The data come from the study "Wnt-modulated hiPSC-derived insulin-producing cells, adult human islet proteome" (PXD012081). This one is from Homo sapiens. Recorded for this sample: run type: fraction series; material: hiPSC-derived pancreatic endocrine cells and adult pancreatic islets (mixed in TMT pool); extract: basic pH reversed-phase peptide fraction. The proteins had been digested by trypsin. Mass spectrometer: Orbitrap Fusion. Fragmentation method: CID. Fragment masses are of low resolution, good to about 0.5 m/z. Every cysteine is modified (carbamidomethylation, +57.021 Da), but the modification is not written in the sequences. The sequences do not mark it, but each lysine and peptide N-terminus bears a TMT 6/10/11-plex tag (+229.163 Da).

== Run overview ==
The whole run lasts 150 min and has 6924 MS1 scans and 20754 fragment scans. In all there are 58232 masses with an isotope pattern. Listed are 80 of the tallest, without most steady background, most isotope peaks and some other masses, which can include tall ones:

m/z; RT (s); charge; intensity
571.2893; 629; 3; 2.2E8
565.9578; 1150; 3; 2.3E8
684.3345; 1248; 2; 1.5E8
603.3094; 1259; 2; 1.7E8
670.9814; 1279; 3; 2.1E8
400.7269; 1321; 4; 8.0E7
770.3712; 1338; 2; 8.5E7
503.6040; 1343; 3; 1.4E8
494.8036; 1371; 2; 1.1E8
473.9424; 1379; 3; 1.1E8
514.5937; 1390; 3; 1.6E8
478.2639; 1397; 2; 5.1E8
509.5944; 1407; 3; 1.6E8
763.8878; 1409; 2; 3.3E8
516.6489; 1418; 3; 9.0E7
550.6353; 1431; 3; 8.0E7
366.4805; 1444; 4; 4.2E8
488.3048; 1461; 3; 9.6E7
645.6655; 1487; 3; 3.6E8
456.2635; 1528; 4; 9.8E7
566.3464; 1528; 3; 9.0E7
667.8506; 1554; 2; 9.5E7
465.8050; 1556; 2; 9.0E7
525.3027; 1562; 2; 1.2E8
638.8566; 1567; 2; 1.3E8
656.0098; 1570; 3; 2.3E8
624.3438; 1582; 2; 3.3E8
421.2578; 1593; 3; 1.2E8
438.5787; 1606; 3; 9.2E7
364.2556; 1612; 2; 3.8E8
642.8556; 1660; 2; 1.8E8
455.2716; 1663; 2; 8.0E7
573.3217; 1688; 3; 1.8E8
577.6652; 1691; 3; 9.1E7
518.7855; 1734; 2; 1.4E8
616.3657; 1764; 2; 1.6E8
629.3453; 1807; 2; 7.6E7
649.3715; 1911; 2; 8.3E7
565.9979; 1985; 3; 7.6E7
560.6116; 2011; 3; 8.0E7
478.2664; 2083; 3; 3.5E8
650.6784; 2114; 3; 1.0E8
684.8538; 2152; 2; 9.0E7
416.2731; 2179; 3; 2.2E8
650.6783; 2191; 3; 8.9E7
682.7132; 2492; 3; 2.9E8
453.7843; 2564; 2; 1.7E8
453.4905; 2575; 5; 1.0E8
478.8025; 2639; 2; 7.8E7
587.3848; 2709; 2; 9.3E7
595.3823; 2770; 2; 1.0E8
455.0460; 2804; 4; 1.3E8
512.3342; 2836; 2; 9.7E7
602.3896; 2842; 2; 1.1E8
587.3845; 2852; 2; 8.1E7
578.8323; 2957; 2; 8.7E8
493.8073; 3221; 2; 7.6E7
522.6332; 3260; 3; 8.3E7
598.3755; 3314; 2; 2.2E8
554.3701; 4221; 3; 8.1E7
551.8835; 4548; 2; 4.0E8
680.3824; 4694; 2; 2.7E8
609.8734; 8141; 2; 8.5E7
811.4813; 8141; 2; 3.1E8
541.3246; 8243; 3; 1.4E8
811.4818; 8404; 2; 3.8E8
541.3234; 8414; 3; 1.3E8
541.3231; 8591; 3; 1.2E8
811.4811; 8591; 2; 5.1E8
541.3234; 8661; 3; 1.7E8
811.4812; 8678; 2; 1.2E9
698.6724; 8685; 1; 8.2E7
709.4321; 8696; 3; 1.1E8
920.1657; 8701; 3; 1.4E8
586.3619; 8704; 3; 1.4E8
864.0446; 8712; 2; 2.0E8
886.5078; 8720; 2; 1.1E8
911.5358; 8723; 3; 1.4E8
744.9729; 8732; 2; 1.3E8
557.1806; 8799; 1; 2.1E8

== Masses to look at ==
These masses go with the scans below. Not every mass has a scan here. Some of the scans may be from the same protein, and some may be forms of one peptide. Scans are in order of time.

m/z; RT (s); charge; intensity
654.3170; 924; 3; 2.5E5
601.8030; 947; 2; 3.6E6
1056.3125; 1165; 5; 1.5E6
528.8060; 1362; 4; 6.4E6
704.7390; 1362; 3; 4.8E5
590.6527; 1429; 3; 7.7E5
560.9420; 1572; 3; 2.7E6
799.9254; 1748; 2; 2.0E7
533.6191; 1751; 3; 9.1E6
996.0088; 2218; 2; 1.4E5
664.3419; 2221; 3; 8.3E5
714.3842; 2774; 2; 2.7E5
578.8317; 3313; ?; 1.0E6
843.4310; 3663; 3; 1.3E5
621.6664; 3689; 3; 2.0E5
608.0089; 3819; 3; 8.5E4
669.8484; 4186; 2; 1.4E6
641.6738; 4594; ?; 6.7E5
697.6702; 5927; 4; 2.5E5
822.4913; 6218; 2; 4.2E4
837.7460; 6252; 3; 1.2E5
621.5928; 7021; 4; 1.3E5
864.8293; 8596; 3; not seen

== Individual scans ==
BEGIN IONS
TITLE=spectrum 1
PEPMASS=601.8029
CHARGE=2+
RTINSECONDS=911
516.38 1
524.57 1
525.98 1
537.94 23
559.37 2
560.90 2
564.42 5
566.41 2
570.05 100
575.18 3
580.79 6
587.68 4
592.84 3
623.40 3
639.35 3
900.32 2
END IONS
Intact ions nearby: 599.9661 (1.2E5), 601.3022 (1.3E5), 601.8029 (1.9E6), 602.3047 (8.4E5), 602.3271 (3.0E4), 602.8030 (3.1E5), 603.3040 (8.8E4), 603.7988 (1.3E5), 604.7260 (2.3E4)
Interpreted peaks: 900.32 -> b6 | 564.42 -> y5-17 | 592.84 -> prec-18^2+
Plausible peptides:
#1 AGTYYDGAR 90%
Source protein: Signal peptide, CUB and EGF-like domain-containing protein 2 (SCUBE2, Q9NQ36)

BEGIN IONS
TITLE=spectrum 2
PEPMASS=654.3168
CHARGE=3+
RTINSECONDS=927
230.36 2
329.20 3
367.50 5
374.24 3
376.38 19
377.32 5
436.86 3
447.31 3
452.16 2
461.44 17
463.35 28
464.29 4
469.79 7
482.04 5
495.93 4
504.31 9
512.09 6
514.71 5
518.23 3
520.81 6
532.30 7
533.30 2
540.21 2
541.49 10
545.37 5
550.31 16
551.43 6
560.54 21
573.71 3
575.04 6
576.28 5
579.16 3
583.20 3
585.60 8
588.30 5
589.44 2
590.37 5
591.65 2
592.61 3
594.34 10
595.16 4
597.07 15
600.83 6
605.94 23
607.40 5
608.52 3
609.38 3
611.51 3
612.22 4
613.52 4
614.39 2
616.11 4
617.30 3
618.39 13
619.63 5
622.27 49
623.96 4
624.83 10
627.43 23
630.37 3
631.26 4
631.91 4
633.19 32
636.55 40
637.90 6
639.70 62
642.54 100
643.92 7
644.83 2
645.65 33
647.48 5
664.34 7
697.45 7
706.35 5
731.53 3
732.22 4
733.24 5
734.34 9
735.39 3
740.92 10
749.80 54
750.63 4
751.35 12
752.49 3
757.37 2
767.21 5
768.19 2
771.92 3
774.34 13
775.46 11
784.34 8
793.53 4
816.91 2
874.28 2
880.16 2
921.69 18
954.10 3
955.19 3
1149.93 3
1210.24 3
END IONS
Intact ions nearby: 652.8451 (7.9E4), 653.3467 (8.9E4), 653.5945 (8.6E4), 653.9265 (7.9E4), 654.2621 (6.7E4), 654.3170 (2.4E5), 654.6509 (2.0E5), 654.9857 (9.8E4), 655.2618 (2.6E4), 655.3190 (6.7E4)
Interpreted peaks: 463.35 -> y2 | 550.31 -> y3 | 664.34 -> y4 | 751.35 -> y5 | 594.34 -> y8^2+ | 329.20 -> b1 | 545.37 -> b3 | 774.34 -> b5 | 921.69 -> b6 | 461.44 -> b6^2+ | 541.49 -> b7^2+ | 605.94 -> b8^2+ | 749.80 -> b11^2+ | 734.34 -> y5-17 | 597.07 -> b8-18^2+ | 740.92 -> b11-18^2+ | 618.39 -> a4 | 376.38 -> y1 or y5^2+ | 464.29 -> y2 isotope | 551.43 -> y3 isotope | 735.39 -> y5-17 isotope | 752.49 -> y5 isotope
Plausible peptides:
#1 VSETQM[Oxidation]CESNSSK 99%
Source protein: G patch domain-containing protein 8 (GPATCH8, Q9UKJ3)

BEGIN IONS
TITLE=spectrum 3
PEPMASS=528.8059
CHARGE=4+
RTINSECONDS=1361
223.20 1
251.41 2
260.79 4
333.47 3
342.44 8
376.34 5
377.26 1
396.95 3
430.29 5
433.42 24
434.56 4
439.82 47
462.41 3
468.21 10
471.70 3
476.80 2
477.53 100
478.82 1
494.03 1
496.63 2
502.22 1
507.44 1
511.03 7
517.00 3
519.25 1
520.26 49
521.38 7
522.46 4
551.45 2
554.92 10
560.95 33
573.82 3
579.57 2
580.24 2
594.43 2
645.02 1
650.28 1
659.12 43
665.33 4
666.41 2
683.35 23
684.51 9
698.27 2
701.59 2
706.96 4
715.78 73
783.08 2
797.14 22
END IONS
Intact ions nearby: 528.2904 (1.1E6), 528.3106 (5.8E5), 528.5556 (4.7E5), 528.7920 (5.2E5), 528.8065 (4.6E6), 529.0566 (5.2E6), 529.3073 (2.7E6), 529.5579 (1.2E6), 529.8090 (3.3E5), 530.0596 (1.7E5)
Interpreted peaks: 376.34 -> y1 | 433.42 -> y2 | 260.79 -> y3^2+ | 683.35 -> y4 | 342.44 -> y4^2+ | 659.12 -> b7^2+ | 439.82 -> b7^3+ | 715.78 -> b8^2+ | 477.53 -> b8^3+ | 797.14 -> b9^2+ | 560.95 -> b10^3+ | 665.33 -> y4-18 | 554.92 -> b10-18^3+ | 520.26 -> y3 or y7^2+ | 377.26 -> y1 isotope | 434.56 -> y2 isotope | 666.41 -> y4-18 isotope | 684.51 -> y4 isotope
Plausible peptides:
#1 KRDNTNEIYSGK 99%
Source protein: Integrin beta-1 (ITGB1, P05556)

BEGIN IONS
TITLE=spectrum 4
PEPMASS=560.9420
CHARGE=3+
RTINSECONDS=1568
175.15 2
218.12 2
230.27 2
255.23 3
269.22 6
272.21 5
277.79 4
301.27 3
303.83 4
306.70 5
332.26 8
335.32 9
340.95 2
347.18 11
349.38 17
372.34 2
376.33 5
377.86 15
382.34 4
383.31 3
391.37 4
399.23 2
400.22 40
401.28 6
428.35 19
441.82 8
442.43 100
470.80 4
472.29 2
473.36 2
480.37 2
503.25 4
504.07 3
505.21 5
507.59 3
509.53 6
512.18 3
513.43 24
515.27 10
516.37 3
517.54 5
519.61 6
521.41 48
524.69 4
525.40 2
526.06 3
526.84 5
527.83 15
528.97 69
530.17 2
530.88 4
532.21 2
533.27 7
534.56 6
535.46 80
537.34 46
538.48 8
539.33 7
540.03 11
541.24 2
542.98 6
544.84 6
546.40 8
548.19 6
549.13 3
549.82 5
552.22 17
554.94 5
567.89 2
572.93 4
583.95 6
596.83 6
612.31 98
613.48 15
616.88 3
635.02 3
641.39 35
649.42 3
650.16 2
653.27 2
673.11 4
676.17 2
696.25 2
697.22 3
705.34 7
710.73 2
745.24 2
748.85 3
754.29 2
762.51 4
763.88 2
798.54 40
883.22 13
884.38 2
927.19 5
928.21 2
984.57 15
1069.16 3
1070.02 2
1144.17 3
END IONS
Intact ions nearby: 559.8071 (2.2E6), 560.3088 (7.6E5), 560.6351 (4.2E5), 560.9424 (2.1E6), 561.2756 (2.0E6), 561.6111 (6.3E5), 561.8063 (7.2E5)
Interpreted peaks: 175.15 -> y1 | 272.21 -> y2 | 400.22 -> y3 | 515.27 -> y4 | 612.31 -> y5 | 798.54 -> y6 | 984.57 -> y8 | 572.93 -> y9^2+ | 301.27 -> b1 | 537.34 -> b3 | 349.38 -> b4^2+ | 377.86 -> b5^2+ | 442.43 -> b6^2+ | 535.46 -> b7^2+ | 583.95 -> b8^2+ | 705.34 -> b10^2+ | 372.34 -> a2 | 641.39 -> y10^2+ or b9^2+ | 401.28 -> y3 isotope | 516.37 -> y4 isotope | 538.48 -> b3 isotope | 613.48 -> y5 isotope
Plausible peptides:
#1 AVHCGEWPDQPR 99%
Source protein: Lysine-specific demethylase RSBN1L (RSBN1L, Q6PCB5)

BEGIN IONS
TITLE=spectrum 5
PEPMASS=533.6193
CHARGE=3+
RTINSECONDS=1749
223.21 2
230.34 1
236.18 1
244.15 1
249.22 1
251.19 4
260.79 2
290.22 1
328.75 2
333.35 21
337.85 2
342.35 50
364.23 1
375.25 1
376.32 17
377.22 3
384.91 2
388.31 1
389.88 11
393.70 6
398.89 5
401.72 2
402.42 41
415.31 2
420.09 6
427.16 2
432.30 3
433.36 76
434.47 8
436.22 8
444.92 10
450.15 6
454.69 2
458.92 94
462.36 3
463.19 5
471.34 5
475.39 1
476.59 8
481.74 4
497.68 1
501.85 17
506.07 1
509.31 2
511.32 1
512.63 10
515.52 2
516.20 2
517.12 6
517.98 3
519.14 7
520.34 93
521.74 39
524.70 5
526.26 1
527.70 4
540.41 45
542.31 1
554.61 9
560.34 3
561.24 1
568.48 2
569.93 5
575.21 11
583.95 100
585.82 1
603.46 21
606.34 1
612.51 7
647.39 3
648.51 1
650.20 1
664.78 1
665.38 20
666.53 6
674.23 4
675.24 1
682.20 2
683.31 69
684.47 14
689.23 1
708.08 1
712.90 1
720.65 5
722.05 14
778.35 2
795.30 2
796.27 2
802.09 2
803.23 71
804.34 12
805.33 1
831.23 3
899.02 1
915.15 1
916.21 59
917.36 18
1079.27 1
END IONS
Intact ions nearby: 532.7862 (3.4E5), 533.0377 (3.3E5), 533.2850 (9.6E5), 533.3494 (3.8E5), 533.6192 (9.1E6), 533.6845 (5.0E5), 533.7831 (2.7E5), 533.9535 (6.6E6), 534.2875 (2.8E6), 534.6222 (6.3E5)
Against scan 3, the neutral mass is about 513.36 Da lighter. The peaks in common include scan 3's y1, y2, y3^2+, y4 and y4^2+. Shifted by that mass, divided by the ion's charge: that scan's b7^2+ to 402.42 (b5^2+ here), b8^2+ to 458.92 (b6^2+ here), b9^2+ to 540.41 (b7^2+ here).
Interpreted peaks: 376.32 -> y1 | 433.36 -> y2 | 260.79 -> y3^2+ | 683.31 -> y4 | 342.35 -> y4^2+ | 796.27 -> y5 | 398.89 -> y5^2+ | 463.19 -> y6^2+ | 560.34 -> b3 | 674.23 -> b4 | 803.23 -> b5 | 402.42 -> b5^2+ | 916.21 -> b6 | 458.92 -> b6^2+ | 540.41 -> b7^2+ | 583.95 -> b8^2+ | 665.38 -> y4-18 | 389.88 -> y5-18^2+ | 603.46 -> b9-18^2+ | 520.34 -> y3 or y7^2+ | 575.21 -> b8-18^2+ or b8-17^2+ | 527.70 -> prec-18^3+ | 377.22 -> y1 isotope | 434.47 -> y2 isotope | 666.53 -> y4-18 isotope | 675.24 -> b4 isotope | 684.47 -> y4 isotope | 804.34 -> b5 isotope | 917.36 -> b6 isotope
Plausible peptides:
#1 DNTNEIYSGK 99%
Source protein: Integrin beta-1 (ITGB1, P05556)

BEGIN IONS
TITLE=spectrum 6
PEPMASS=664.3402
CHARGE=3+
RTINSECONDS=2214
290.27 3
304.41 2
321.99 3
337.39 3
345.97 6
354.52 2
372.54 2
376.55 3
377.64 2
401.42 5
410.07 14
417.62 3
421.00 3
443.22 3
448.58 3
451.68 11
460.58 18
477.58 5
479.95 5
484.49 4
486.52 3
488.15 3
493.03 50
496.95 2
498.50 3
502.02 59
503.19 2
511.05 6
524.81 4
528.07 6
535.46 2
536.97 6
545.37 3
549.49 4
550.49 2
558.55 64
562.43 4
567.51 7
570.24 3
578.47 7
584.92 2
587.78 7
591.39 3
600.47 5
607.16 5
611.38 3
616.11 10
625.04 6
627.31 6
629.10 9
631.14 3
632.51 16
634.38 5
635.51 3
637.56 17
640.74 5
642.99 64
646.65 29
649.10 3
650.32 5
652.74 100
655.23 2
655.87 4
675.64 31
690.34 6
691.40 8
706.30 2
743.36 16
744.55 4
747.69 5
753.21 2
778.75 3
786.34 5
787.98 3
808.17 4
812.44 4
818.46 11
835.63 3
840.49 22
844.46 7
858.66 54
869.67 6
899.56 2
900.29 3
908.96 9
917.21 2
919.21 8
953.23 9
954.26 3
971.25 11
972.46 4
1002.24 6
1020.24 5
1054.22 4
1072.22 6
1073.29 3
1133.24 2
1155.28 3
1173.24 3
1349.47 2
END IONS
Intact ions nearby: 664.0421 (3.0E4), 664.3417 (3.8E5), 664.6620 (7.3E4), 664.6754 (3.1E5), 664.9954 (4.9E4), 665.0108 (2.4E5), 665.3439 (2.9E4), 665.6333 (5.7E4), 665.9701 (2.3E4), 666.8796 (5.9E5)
Interpreted peaks: 743.36 -> y6 | 858.66 -> y7 | 971.25 -> y8 | 690.34 -> b4 | 818.46 -> b5 | 1349.47 -> b10 | 675.64 -> b10^2+ | 908.96 -> b14^2+ | 502.02 -> b7-18^2+ | 558.55 -> b8-18^2+ | 616.11 -> b9-18^2+ | 744.55 -> y6 isotope
Plausible peptides:
#1 AM[Oxidation]NQQTTLDTPQLER 99%
Source protein: E3 ubiquitin-protein ligase UBR5 (UBR5, O95071)

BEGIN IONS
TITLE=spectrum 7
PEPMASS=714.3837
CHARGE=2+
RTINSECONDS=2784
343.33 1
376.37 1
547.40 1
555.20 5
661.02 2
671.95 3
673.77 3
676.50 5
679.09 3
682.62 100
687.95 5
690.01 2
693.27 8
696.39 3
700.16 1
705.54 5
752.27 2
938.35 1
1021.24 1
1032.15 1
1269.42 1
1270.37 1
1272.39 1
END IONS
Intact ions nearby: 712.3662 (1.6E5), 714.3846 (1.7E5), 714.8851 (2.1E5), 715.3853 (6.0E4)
Interpreted peaks: 376.37 -> y1 | 547.40 -> y3 | 676.50 -> y4 | 343.33 -> b1 | 705.54 -> prec-18^2+
Plausible peptides:
#1 LM[Oxidation]FDENGK 90%
Source protein: Translation initiation factor IF-2, mitochondrial (MTIF2, P46199)

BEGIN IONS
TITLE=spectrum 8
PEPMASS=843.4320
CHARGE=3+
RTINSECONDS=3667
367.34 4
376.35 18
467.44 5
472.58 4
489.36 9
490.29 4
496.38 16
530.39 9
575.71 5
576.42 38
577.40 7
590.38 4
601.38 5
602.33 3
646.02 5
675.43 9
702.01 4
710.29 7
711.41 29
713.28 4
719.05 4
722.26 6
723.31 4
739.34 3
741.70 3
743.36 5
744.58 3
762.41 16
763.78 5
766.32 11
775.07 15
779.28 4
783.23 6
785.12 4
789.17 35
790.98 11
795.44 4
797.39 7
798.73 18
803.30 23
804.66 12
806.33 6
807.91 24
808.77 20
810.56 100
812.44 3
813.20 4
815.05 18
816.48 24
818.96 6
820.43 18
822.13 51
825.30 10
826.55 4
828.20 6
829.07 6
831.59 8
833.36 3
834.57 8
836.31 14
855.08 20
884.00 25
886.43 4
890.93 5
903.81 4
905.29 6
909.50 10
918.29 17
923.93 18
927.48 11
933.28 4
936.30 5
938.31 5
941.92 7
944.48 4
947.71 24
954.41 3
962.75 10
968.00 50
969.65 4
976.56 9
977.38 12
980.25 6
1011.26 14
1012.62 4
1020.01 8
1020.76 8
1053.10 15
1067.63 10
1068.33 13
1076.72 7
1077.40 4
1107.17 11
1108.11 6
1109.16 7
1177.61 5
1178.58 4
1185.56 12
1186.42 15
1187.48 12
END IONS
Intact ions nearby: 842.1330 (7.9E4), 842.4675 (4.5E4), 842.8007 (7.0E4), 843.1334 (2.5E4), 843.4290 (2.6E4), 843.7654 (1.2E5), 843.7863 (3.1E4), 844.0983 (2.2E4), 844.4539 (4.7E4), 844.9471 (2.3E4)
Interpreted peaks: 376.35 -> y1 | 489.36 -> y2 | 576.42 -> y3 | 675.43 -> y4 | 762.41 -> y5 | 909.50 -> y6 | 798.73 -> y12^2+ | 367.34 -> b1 | 496.38 -> b2 | 836.31 -> b5 | 775.07 -> b11^2+ | 810.56 -> b12^2+ | 884.00 -> b13^2+ | 927.48 -> b14^2+ | 977.38 -> b15^2+ | 968.00 -> b15-18^2+ or y15^2+ | 577.40 -> y3 isotope
Plausible peptides:
#1 HEPENPPPYEEAM[Oxidation]SVSLK 99%
Source protein: Reticulon-4 (RTN4, Q9NQC3)

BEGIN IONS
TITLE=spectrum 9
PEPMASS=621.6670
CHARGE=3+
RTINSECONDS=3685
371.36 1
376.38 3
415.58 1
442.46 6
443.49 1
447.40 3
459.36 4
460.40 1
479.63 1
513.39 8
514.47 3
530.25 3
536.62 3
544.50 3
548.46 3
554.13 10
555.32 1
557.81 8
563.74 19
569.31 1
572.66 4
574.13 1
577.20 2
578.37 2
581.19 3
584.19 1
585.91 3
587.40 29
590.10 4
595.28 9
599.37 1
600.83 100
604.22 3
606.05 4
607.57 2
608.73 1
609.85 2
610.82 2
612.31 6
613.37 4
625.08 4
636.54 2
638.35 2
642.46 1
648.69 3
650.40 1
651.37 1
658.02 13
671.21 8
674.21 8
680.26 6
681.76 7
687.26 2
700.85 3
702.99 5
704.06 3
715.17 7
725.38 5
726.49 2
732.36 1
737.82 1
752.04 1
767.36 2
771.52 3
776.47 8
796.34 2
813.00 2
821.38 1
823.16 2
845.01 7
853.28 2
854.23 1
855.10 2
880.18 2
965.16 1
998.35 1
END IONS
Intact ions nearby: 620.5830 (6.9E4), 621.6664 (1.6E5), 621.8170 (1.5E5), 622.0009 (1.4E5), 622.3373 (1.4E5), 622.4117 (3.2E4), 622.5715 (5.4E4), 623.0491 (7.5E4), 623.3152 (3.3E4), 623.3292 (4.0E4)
Interpreted peaks: 776.47 -> y6 | 702.99 -> y11^2+ | 459.36 -> b2 | 600.83 -> b8^2+ | 715.17 -> b10^2+ | 771.52 -> b11^2+ | 460.40 -> b2 isotope
Plausible peptides:
#1 NDLTREEIVELM[Oxidation]R 95%
Source protein: Caspase-3 (CASP3, P42574)

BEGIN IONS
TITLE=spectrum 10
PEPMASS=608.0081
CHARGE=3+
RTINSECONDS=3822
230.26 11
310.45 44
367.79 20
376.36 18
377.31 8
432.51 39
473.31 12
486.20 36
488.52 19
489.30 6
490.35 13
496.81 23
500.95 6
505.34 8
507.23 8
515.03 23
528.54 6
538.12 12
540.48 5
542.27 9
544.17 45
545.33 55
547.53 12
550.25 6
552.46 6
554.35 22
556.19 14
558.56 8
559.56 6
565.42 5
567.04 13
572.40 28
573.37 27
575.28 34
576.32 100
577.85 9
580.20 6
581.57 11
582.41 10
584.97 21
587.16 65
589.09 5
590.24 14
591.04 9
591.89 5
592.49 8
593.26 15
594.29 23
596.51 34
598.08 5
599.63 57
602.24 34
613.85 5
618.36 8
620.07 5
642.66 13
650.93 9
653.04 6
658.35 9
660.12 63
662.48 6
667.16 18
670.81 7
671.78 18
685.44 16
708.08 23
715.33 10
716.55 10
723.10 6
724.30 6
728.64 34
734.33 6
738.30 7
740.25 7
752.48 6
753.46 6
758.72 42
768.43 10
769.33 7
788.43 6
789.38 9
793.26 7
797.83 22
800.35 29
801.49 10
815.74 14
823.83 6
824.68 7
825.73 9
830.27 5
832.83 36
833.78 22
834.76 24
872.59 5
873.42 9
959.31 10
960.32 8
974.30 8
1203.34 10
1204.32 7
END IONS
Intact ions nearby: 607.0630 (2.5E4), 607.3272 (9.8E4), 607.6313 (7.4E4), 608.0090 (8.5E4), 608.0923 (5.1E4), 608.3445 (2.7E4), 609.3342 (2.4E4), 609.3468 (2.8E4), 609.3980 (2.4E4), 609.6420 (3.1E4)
Interpreted peaks: 488.52 -> y6^2+ | 667.16 -> y9^2+ | 490.35 -> b2 | 734.33 -> b4 | 824.68 -> b10^2+ | 545.33 -> b7^2+ or y7^2+
Plausible peptides:
#1 M[Oxidation]IEDLELSNKR 80%
Source protein: ATP-binding cassette sub-family A member 2 (ABCA2, Q9BZC7), if the peptide is right

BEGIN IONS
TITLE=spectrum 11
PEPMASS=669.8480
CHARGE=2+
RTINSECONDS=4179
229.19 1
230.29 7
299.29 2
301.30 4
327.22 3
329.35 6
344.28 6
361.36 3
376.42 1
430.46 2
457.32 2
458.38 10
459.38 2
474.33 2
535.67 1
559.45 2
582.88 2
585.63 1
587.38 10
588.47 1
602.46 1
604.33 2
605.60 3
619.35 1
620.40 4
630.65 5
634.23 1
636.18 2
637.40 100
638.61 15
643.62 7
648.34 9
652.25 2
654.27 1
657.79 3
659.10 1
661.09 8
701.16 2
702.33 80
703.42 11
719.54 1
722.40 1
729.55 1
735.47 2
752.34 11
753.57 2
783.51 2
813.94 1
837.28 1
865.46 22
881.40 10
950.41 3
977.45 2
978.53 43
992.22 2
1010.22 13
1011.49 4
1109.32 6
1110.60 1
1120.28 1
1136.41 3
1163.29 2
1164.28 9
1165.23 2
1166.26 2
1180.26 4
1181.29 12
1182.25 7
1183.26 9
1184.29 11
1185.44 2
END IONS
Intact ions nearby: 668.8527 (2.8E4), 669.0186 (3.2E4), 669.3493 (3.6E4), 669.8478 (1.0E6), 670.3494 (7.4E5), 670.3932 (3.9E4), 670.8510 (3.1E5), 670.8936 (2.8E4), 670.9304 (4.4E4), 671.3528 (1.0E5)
Interpreted peaks: 361.36 -> y2 | 637.40 -> y4 | 752.34 -> y5 | 881.40 -> y6 | 1010.22 -> y7 | 329.35 -> b1 | 458.38 -> b2 | 587.38 -> b3 | 702.33 -> b4 | 865.46 -> b5 | 978.53 -> b6 | 344.28 -> y2-17 | 457.32 -> y3-17 | 620.40 -> y4-17 | 735.47 -> y5-17 | 301.30 -> a1 | 430.46 -> a2 | 559.45 -> a3 | 661.09 -> prec-18^2+ | 459.38 -> b2 isotope | 588.47 -> b3 isotope | 703.42 -> b4 isotope
Plausible peptides:
#1 VEEDYLWR 99%
Source protein: Zinc finger MYM-type protein 2 (ZMYM2, Q9UBW7)

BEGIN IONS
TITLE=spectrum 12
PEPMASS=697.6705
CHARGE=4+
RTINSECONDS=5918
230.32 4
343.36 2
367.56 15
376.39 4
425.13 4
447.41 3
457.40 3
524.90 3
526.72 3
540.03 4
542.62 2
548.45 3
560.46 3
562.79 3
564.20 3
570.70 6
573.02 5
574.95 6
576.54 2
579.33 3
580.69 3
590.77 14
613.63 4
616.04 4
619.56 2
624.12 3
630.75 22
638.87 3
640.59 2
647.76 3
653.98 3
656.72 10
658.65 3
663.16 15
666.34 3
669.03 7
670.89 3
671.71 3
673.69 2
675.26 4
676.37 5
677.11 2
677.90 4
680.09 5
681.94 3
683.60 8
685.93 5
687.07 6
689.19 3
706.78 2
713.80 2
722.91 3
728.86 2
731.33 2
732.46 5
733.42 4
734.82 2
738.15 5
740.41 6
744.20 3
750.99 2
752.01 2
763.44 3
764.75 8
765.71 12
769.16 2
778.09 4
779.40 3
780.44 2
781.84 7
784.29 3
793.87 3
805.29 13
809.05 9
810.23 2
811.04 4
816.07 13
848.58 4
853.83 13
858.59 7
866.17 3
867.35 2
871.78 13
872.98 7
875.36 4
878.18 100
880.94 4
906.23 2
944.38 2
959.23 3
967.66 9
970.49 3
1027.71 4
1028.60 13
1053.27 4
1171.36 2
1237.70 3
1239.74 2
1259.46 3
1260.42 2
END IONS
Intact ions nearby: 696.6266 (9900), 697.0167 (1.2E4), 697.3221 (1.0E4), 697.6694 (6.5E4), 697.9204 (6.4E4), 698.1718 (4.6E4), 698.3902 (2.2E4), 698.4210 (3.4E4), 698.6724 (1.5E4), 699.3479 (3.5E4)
Interpreted peaks: 376.39 -> y1 | 367.56 -> y2^2+ | 848.58 -> y3 | 630.75 -> y7^2+ | 809.05 -> y8^2+ | 816.07 -> y15^3+ | 343.36 -> b1 | 457.40 -> b2 | 683.60 -> b4 | 764.75 -> b9^2+ | 663.16 -> y11-18^3+ or y11-17^3+ | 805.29 -> b10-17^2+ or b15^3+
Plausible peptides:
#1 LNLLTCQVKPNAEDKK 99%
Source protein: Arf-GAP with SH3 domain, ANK repeat and PH domain-containing protein 1 (ASAP1, Q9ULH1)

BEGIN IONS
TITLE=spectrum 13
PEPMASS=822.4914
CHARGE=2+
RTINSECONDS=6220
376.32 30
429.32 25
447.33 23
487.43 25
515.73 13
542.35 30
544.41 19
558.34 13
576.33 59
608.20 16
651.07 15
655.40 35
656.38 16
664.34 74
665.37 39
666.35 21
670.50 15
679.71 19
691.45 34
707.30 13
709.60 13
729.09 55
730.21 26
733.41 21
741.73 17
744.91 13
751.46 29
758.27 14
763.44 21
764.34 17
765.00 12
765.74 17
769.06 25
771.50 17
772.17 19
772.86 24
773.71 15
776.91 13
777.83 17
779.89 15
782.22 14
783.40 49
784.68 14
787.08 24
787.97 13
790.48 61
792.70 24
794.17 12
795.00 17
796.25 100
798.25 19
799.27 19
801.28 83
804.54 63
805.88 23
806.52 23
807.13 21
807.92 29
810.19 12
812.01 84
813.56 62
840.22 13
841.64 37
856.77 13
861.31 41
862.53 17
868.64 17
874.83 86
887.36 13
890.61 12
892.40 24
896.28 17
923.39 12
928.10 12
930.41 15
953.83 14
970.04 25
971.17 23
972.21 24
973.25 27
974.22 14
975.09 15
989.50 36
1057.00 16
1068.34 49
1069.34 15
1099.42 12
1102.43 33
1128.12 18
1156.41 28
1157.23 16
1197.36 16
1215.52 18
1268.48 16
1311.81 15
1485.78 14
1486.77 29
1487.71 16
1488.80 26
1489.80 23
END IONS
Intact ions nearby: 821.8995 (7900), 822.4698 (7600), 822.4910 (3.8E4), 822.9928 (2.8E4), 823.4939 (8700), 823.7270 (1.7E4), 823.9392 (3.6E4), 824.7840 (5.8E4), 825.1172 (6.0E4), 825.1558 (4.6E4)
Interpreted peaks: 376.32 -> y1 | 447.33 -> y2 | 576.33 -> y3 | 691.45 -> y4 | 804.54 -> y5 | 861.31 -> y6 | 989.50 -> y7 | 1102.43 -> y8 | 1215.52 -> y9 | 429.32 -> b2 | 542.35 -> b3 | 655.40 -> b4 | 783.40 -> b5 | 1268.48 -> b10 | 558.34 -> y3-18 | 813.56 -> prec-18^2+ | 656.38 -> b4 isotope
Plausible peptides:
#1 AQLLQGLDEAK 99%
Source protein: Centromere protein F (CENPF, P49454)

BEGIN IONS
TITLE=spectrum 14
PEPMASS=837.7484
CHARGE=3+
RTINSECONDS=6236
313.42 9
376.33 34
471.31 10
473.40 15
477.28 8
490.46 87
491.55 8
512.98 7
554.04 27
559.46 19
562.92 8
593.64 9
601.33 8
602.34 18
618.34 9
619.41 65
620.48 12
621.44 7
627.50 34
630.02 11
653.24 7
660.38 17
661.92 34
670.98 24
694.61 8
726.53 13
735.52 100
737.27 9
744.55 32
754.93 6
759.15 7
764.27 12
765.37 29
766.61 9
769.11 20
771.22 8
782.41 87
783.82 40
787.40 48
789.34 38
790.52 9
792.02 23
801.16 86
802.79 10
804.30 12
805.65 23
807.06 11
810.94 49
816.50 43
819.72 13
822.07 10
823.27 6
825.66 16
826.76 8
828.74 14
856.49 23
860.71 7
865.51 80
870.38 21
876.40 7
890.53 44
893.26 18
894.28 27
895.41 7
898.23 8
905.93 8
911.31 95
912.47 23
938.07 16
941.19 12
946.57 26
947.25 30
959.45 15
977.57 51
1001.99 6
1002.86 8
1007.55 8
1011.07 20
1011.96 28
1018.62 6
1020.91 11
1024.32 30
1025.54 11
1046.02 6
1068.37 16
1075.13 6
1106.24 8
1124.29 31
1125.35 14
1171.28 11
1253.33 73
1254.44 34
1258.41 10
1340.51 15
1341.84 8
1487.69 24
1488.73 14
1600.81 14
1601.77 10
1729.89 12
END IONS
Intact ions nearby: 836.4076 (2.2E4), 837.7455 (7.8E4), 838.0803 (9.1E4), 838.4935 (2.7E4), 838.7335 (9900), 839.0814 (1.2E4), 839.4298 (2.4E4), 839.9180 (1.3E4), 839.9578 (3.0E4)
Interpreted peaks: 376.33 -> y1 | 490.46 -> y2 | 619.41 -> y3 | 782.41 -> y4 | 911.31 -> y5 | 1024.32 -> y6 | 512.98 -> y6^2+ | 1258.41 -> y8 | 630.02 -> y8^2+ | 694.61 -> y9^2+ | 559.46 -> b3 | 660.38 -> b4 | 789.34 -> b5 | 890.53 -> b6 | 977.57 -> b7 | 562.92 -> b8^2+ | 627.50 -> b9^2+ | 1340.51 -> b10 | 670.98 -> b10^2+ | 1487.69 -> b11 | 744.55 -> b11^2+ | 1600.81 -> b12 | 801.16 -> b12^2+ | 1729.89 -> b13 | 865.51 -> b13^2+ | 947.25 -> b14^2+ | 601.33 -> y3-18 | 602.34 -> y3-17 | 765.37 -> y4-17 | 1007.55 -> y6-17 | 771.22 -> b5-18 | 959.45 -> b7-18 | 554.04 -> b8-18^2+ | 618.34 -> b9-18^2+ | 661.92 -> b10-18^2+ | 735.52 -> b11-18^2+ | 792.02 -> b12-18^2+ | 856.49 -> b13-18^2+ | 938.07 -> b14-18^2+ | 491.55 -> y2 isotope | 620.48 -> y3 isotope | 790.52 -> b5 isotope | 912.47 -> y5 isotope | 1488.73 -> b11 isotope | 1601.77 -> b12 isotope
Plausible peptides:
#1 ESLTETSFESM[Oxidation]IEYENK 99%
Source protein: Reticulon-4 (RTN4, Q9NQC3)

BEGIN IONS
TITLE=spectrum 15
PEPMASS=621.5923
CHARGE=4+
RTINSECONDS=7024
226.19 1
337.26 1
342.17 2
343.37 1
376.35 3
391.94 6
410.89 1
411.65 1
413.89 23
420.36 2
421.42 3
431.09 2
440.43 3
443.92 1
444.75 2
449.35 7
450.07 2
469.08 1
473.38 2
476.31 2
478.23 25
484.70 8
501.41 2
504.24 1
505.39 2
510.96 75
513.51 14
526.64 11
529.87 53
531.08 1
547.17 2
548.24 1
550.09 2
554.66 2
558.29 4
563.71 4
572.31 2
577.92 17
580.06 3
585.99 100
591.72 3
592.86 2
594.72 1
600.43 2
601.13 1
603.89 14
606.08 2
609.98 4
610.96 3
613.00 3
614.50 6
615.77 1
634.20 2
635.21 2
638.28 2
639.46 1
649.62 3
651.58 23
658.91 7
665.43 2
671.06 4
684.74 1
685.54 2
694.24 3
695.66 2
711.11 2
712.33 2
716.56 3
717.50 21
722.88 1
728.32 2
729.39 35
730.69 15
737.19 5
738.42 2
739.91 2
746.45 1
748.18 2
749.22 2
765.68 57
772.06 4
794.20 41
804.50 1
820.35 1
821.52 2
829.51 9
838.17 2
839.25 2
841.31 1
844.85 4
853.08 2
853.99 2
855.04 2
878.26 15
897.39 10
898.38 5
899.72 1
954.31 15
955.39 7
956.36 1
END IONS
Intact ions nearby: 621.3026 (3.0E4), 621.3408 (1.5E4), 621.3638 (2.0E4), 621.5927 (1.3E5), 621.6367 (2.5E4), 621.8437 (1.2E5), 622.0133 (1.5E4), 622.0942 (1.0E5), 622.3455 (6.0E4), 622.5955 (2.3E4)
Interpreted peaks: 513.51 -> y7^2+ | 577.92 -> y8^2+ | 651.58 -> y9^2+ | 765.68 -> y11^2+ | 510.96 -> y11^3+ | 529.87 -> y12^3+ | 829.51 -> y13^2+ | 878.26 -> y14^2+ | 585.99 -> y14^3+ | 729.39 -> b5 | 413.89 -> b6^2+ | 954.31 -> b8 | 526.64 -> b9^2+ | 591.72 -> b10^2+ | 478.23 -> y10^3+ or b8^2+ | 794.20 -> y12^2+ or b14^2+ | 897.39 -> y5 or b7 | 955.39 -> b8 isotope
Plausible peptides:
#1 ITGLDPAGPMFEGADIHKR 99%
Source protein: Endothelial lipase (LIPG, Q9Y5X9)

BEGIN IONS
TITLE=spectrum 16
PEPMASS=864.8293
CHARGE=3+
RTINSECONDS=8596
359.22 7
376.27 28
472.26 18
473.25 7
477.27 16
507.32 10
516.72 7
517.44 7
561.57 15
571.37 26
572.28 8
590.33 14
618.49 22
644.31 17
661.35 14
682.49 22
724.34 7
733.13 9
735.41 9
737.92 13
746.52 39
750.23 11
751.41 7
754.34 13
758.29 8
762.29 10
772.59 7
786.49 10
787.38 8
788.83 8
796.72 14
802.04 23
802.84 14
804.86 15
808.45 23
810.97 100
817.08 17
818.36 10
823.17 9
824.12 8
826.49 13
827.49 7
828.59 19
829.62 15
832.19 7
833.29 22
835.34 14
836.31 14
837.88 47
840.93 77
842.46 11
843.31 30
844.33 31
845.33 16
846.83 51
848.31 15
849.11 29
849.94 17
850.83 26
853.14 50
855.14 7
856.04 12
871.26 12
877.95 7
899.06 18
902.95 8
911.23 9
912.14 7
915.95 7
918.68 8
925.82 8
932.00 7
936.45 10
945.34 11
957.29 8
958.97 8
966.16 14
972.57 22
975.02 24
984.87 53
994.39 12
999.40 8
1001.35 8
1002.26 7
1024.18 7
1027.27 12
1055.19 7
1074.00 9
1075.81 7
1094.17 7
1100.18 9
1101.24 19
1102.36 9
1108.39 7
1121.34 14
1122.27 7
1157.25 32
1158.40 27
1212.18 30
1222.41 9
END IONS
Interpreted peaks: 376.27 -> y1 | 477.27 -> y2 | 590.33 -> y3 | 661.35 -> y4 | 762.29 -> y5 | 972.57 -> y7 | 804.86 -> y12^2+ | 975.02 -> y15^2+ | 644.31 -> b4 | 758.29 -> b5 | 561.57 -> b8^2+ | 618.49 -> b9^2+ | 682.49 -> b10^2+ | 746.52 -> b11^2+ | 810.97 -> b12^2+ | 915.95 -> b14^2+ | 359.22 -> y1-17 | 842.46 -> y6-17
Plausible peptides:
#1 LVSN[Deamidated]NILHNQQELPTALTK 90%
#2 LVSNN[Deamidated]ILHNQQELPTALTK 5%
Source protein: Reticulon-4 (RTN4, Q9NQC3)

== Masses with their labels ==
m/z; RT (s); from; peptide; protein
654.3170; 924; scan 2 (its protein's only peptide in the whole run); VSETQM[Oxidation]CESNSSK; GPATCH8 (rests on one peptide)
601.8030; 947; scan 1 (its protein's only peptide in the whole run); AGTYYDGAR; SCUBE2 (rests on one peptide)
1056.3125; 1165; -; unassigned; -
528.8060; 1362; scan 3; KRDNTNEIYSGK; ITGB1
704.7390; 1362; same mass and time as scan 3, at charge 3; KRDNTNEIYSGK; ITGB1
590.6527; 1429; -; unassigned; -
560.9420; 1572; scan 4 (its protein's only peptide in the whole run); AVHCGEWPDQPR; RSBN1L (rests on one peptide)
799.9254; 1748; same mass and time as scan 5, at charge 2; DNTNEIYSGK; ITGB1
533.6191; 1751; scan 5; DNTNEIYSGK; ITGB1
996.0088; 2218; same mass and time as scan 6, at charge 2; AM[Oxidation]NQQTTLDTPQLER; UBR5
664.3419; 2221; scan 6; AM[Oxidation]NQQTTLDTPQLER; UBR5
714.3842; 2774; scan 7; LM[Oxidation]FDENGK; MTIF2
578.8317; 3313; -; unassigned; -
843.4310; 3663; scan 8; HEPENPPPYEEAM[Oxidation]SVSLK; RTN4
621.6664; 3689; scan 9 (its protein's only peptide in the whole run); NDLTREEIVELM[Oxidation]R; CASP3 (rests on one peptide)
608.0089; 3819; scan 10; M[Oxidation]IEDLELSNKR (uncertain); ABCA2, if the peptide is right
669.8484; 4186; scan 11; VEEDYLWR; ZMYM2
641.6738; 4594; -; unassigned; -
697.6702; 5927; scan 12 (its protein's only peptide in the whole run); LNLLTCQVKPNAEDKK; ASAP1 (rests on one peptide)
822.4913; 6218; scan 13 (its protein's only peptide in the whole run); AQLLQGLDEAK; CENPF (rests on one peptide)
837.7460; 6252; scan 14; ESLTETSFESM[Oxidation]IEYENK; RTN4
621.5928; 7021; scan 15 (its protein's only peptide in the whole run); ITGLDPAGPMFEGADIHKR; LIPG (rests on one peptide)
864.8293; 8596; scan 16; LVSN[Deamidated]NILHNQQELPTALTK (site uncertain); RTN4

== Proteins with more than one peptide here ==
- Scans 3 and 5: 2 peptides of Integrin beta-1 (ITGB1, P05556). These scans cover residues 540-551 of its 798 residues.
- Scans 8, 14 and 16: 3 peptides of Reticulon-4 (RTN4, Q9NQC3). These scans cover residues 334-352, 651-668 and 769-785 of its 1192 residues.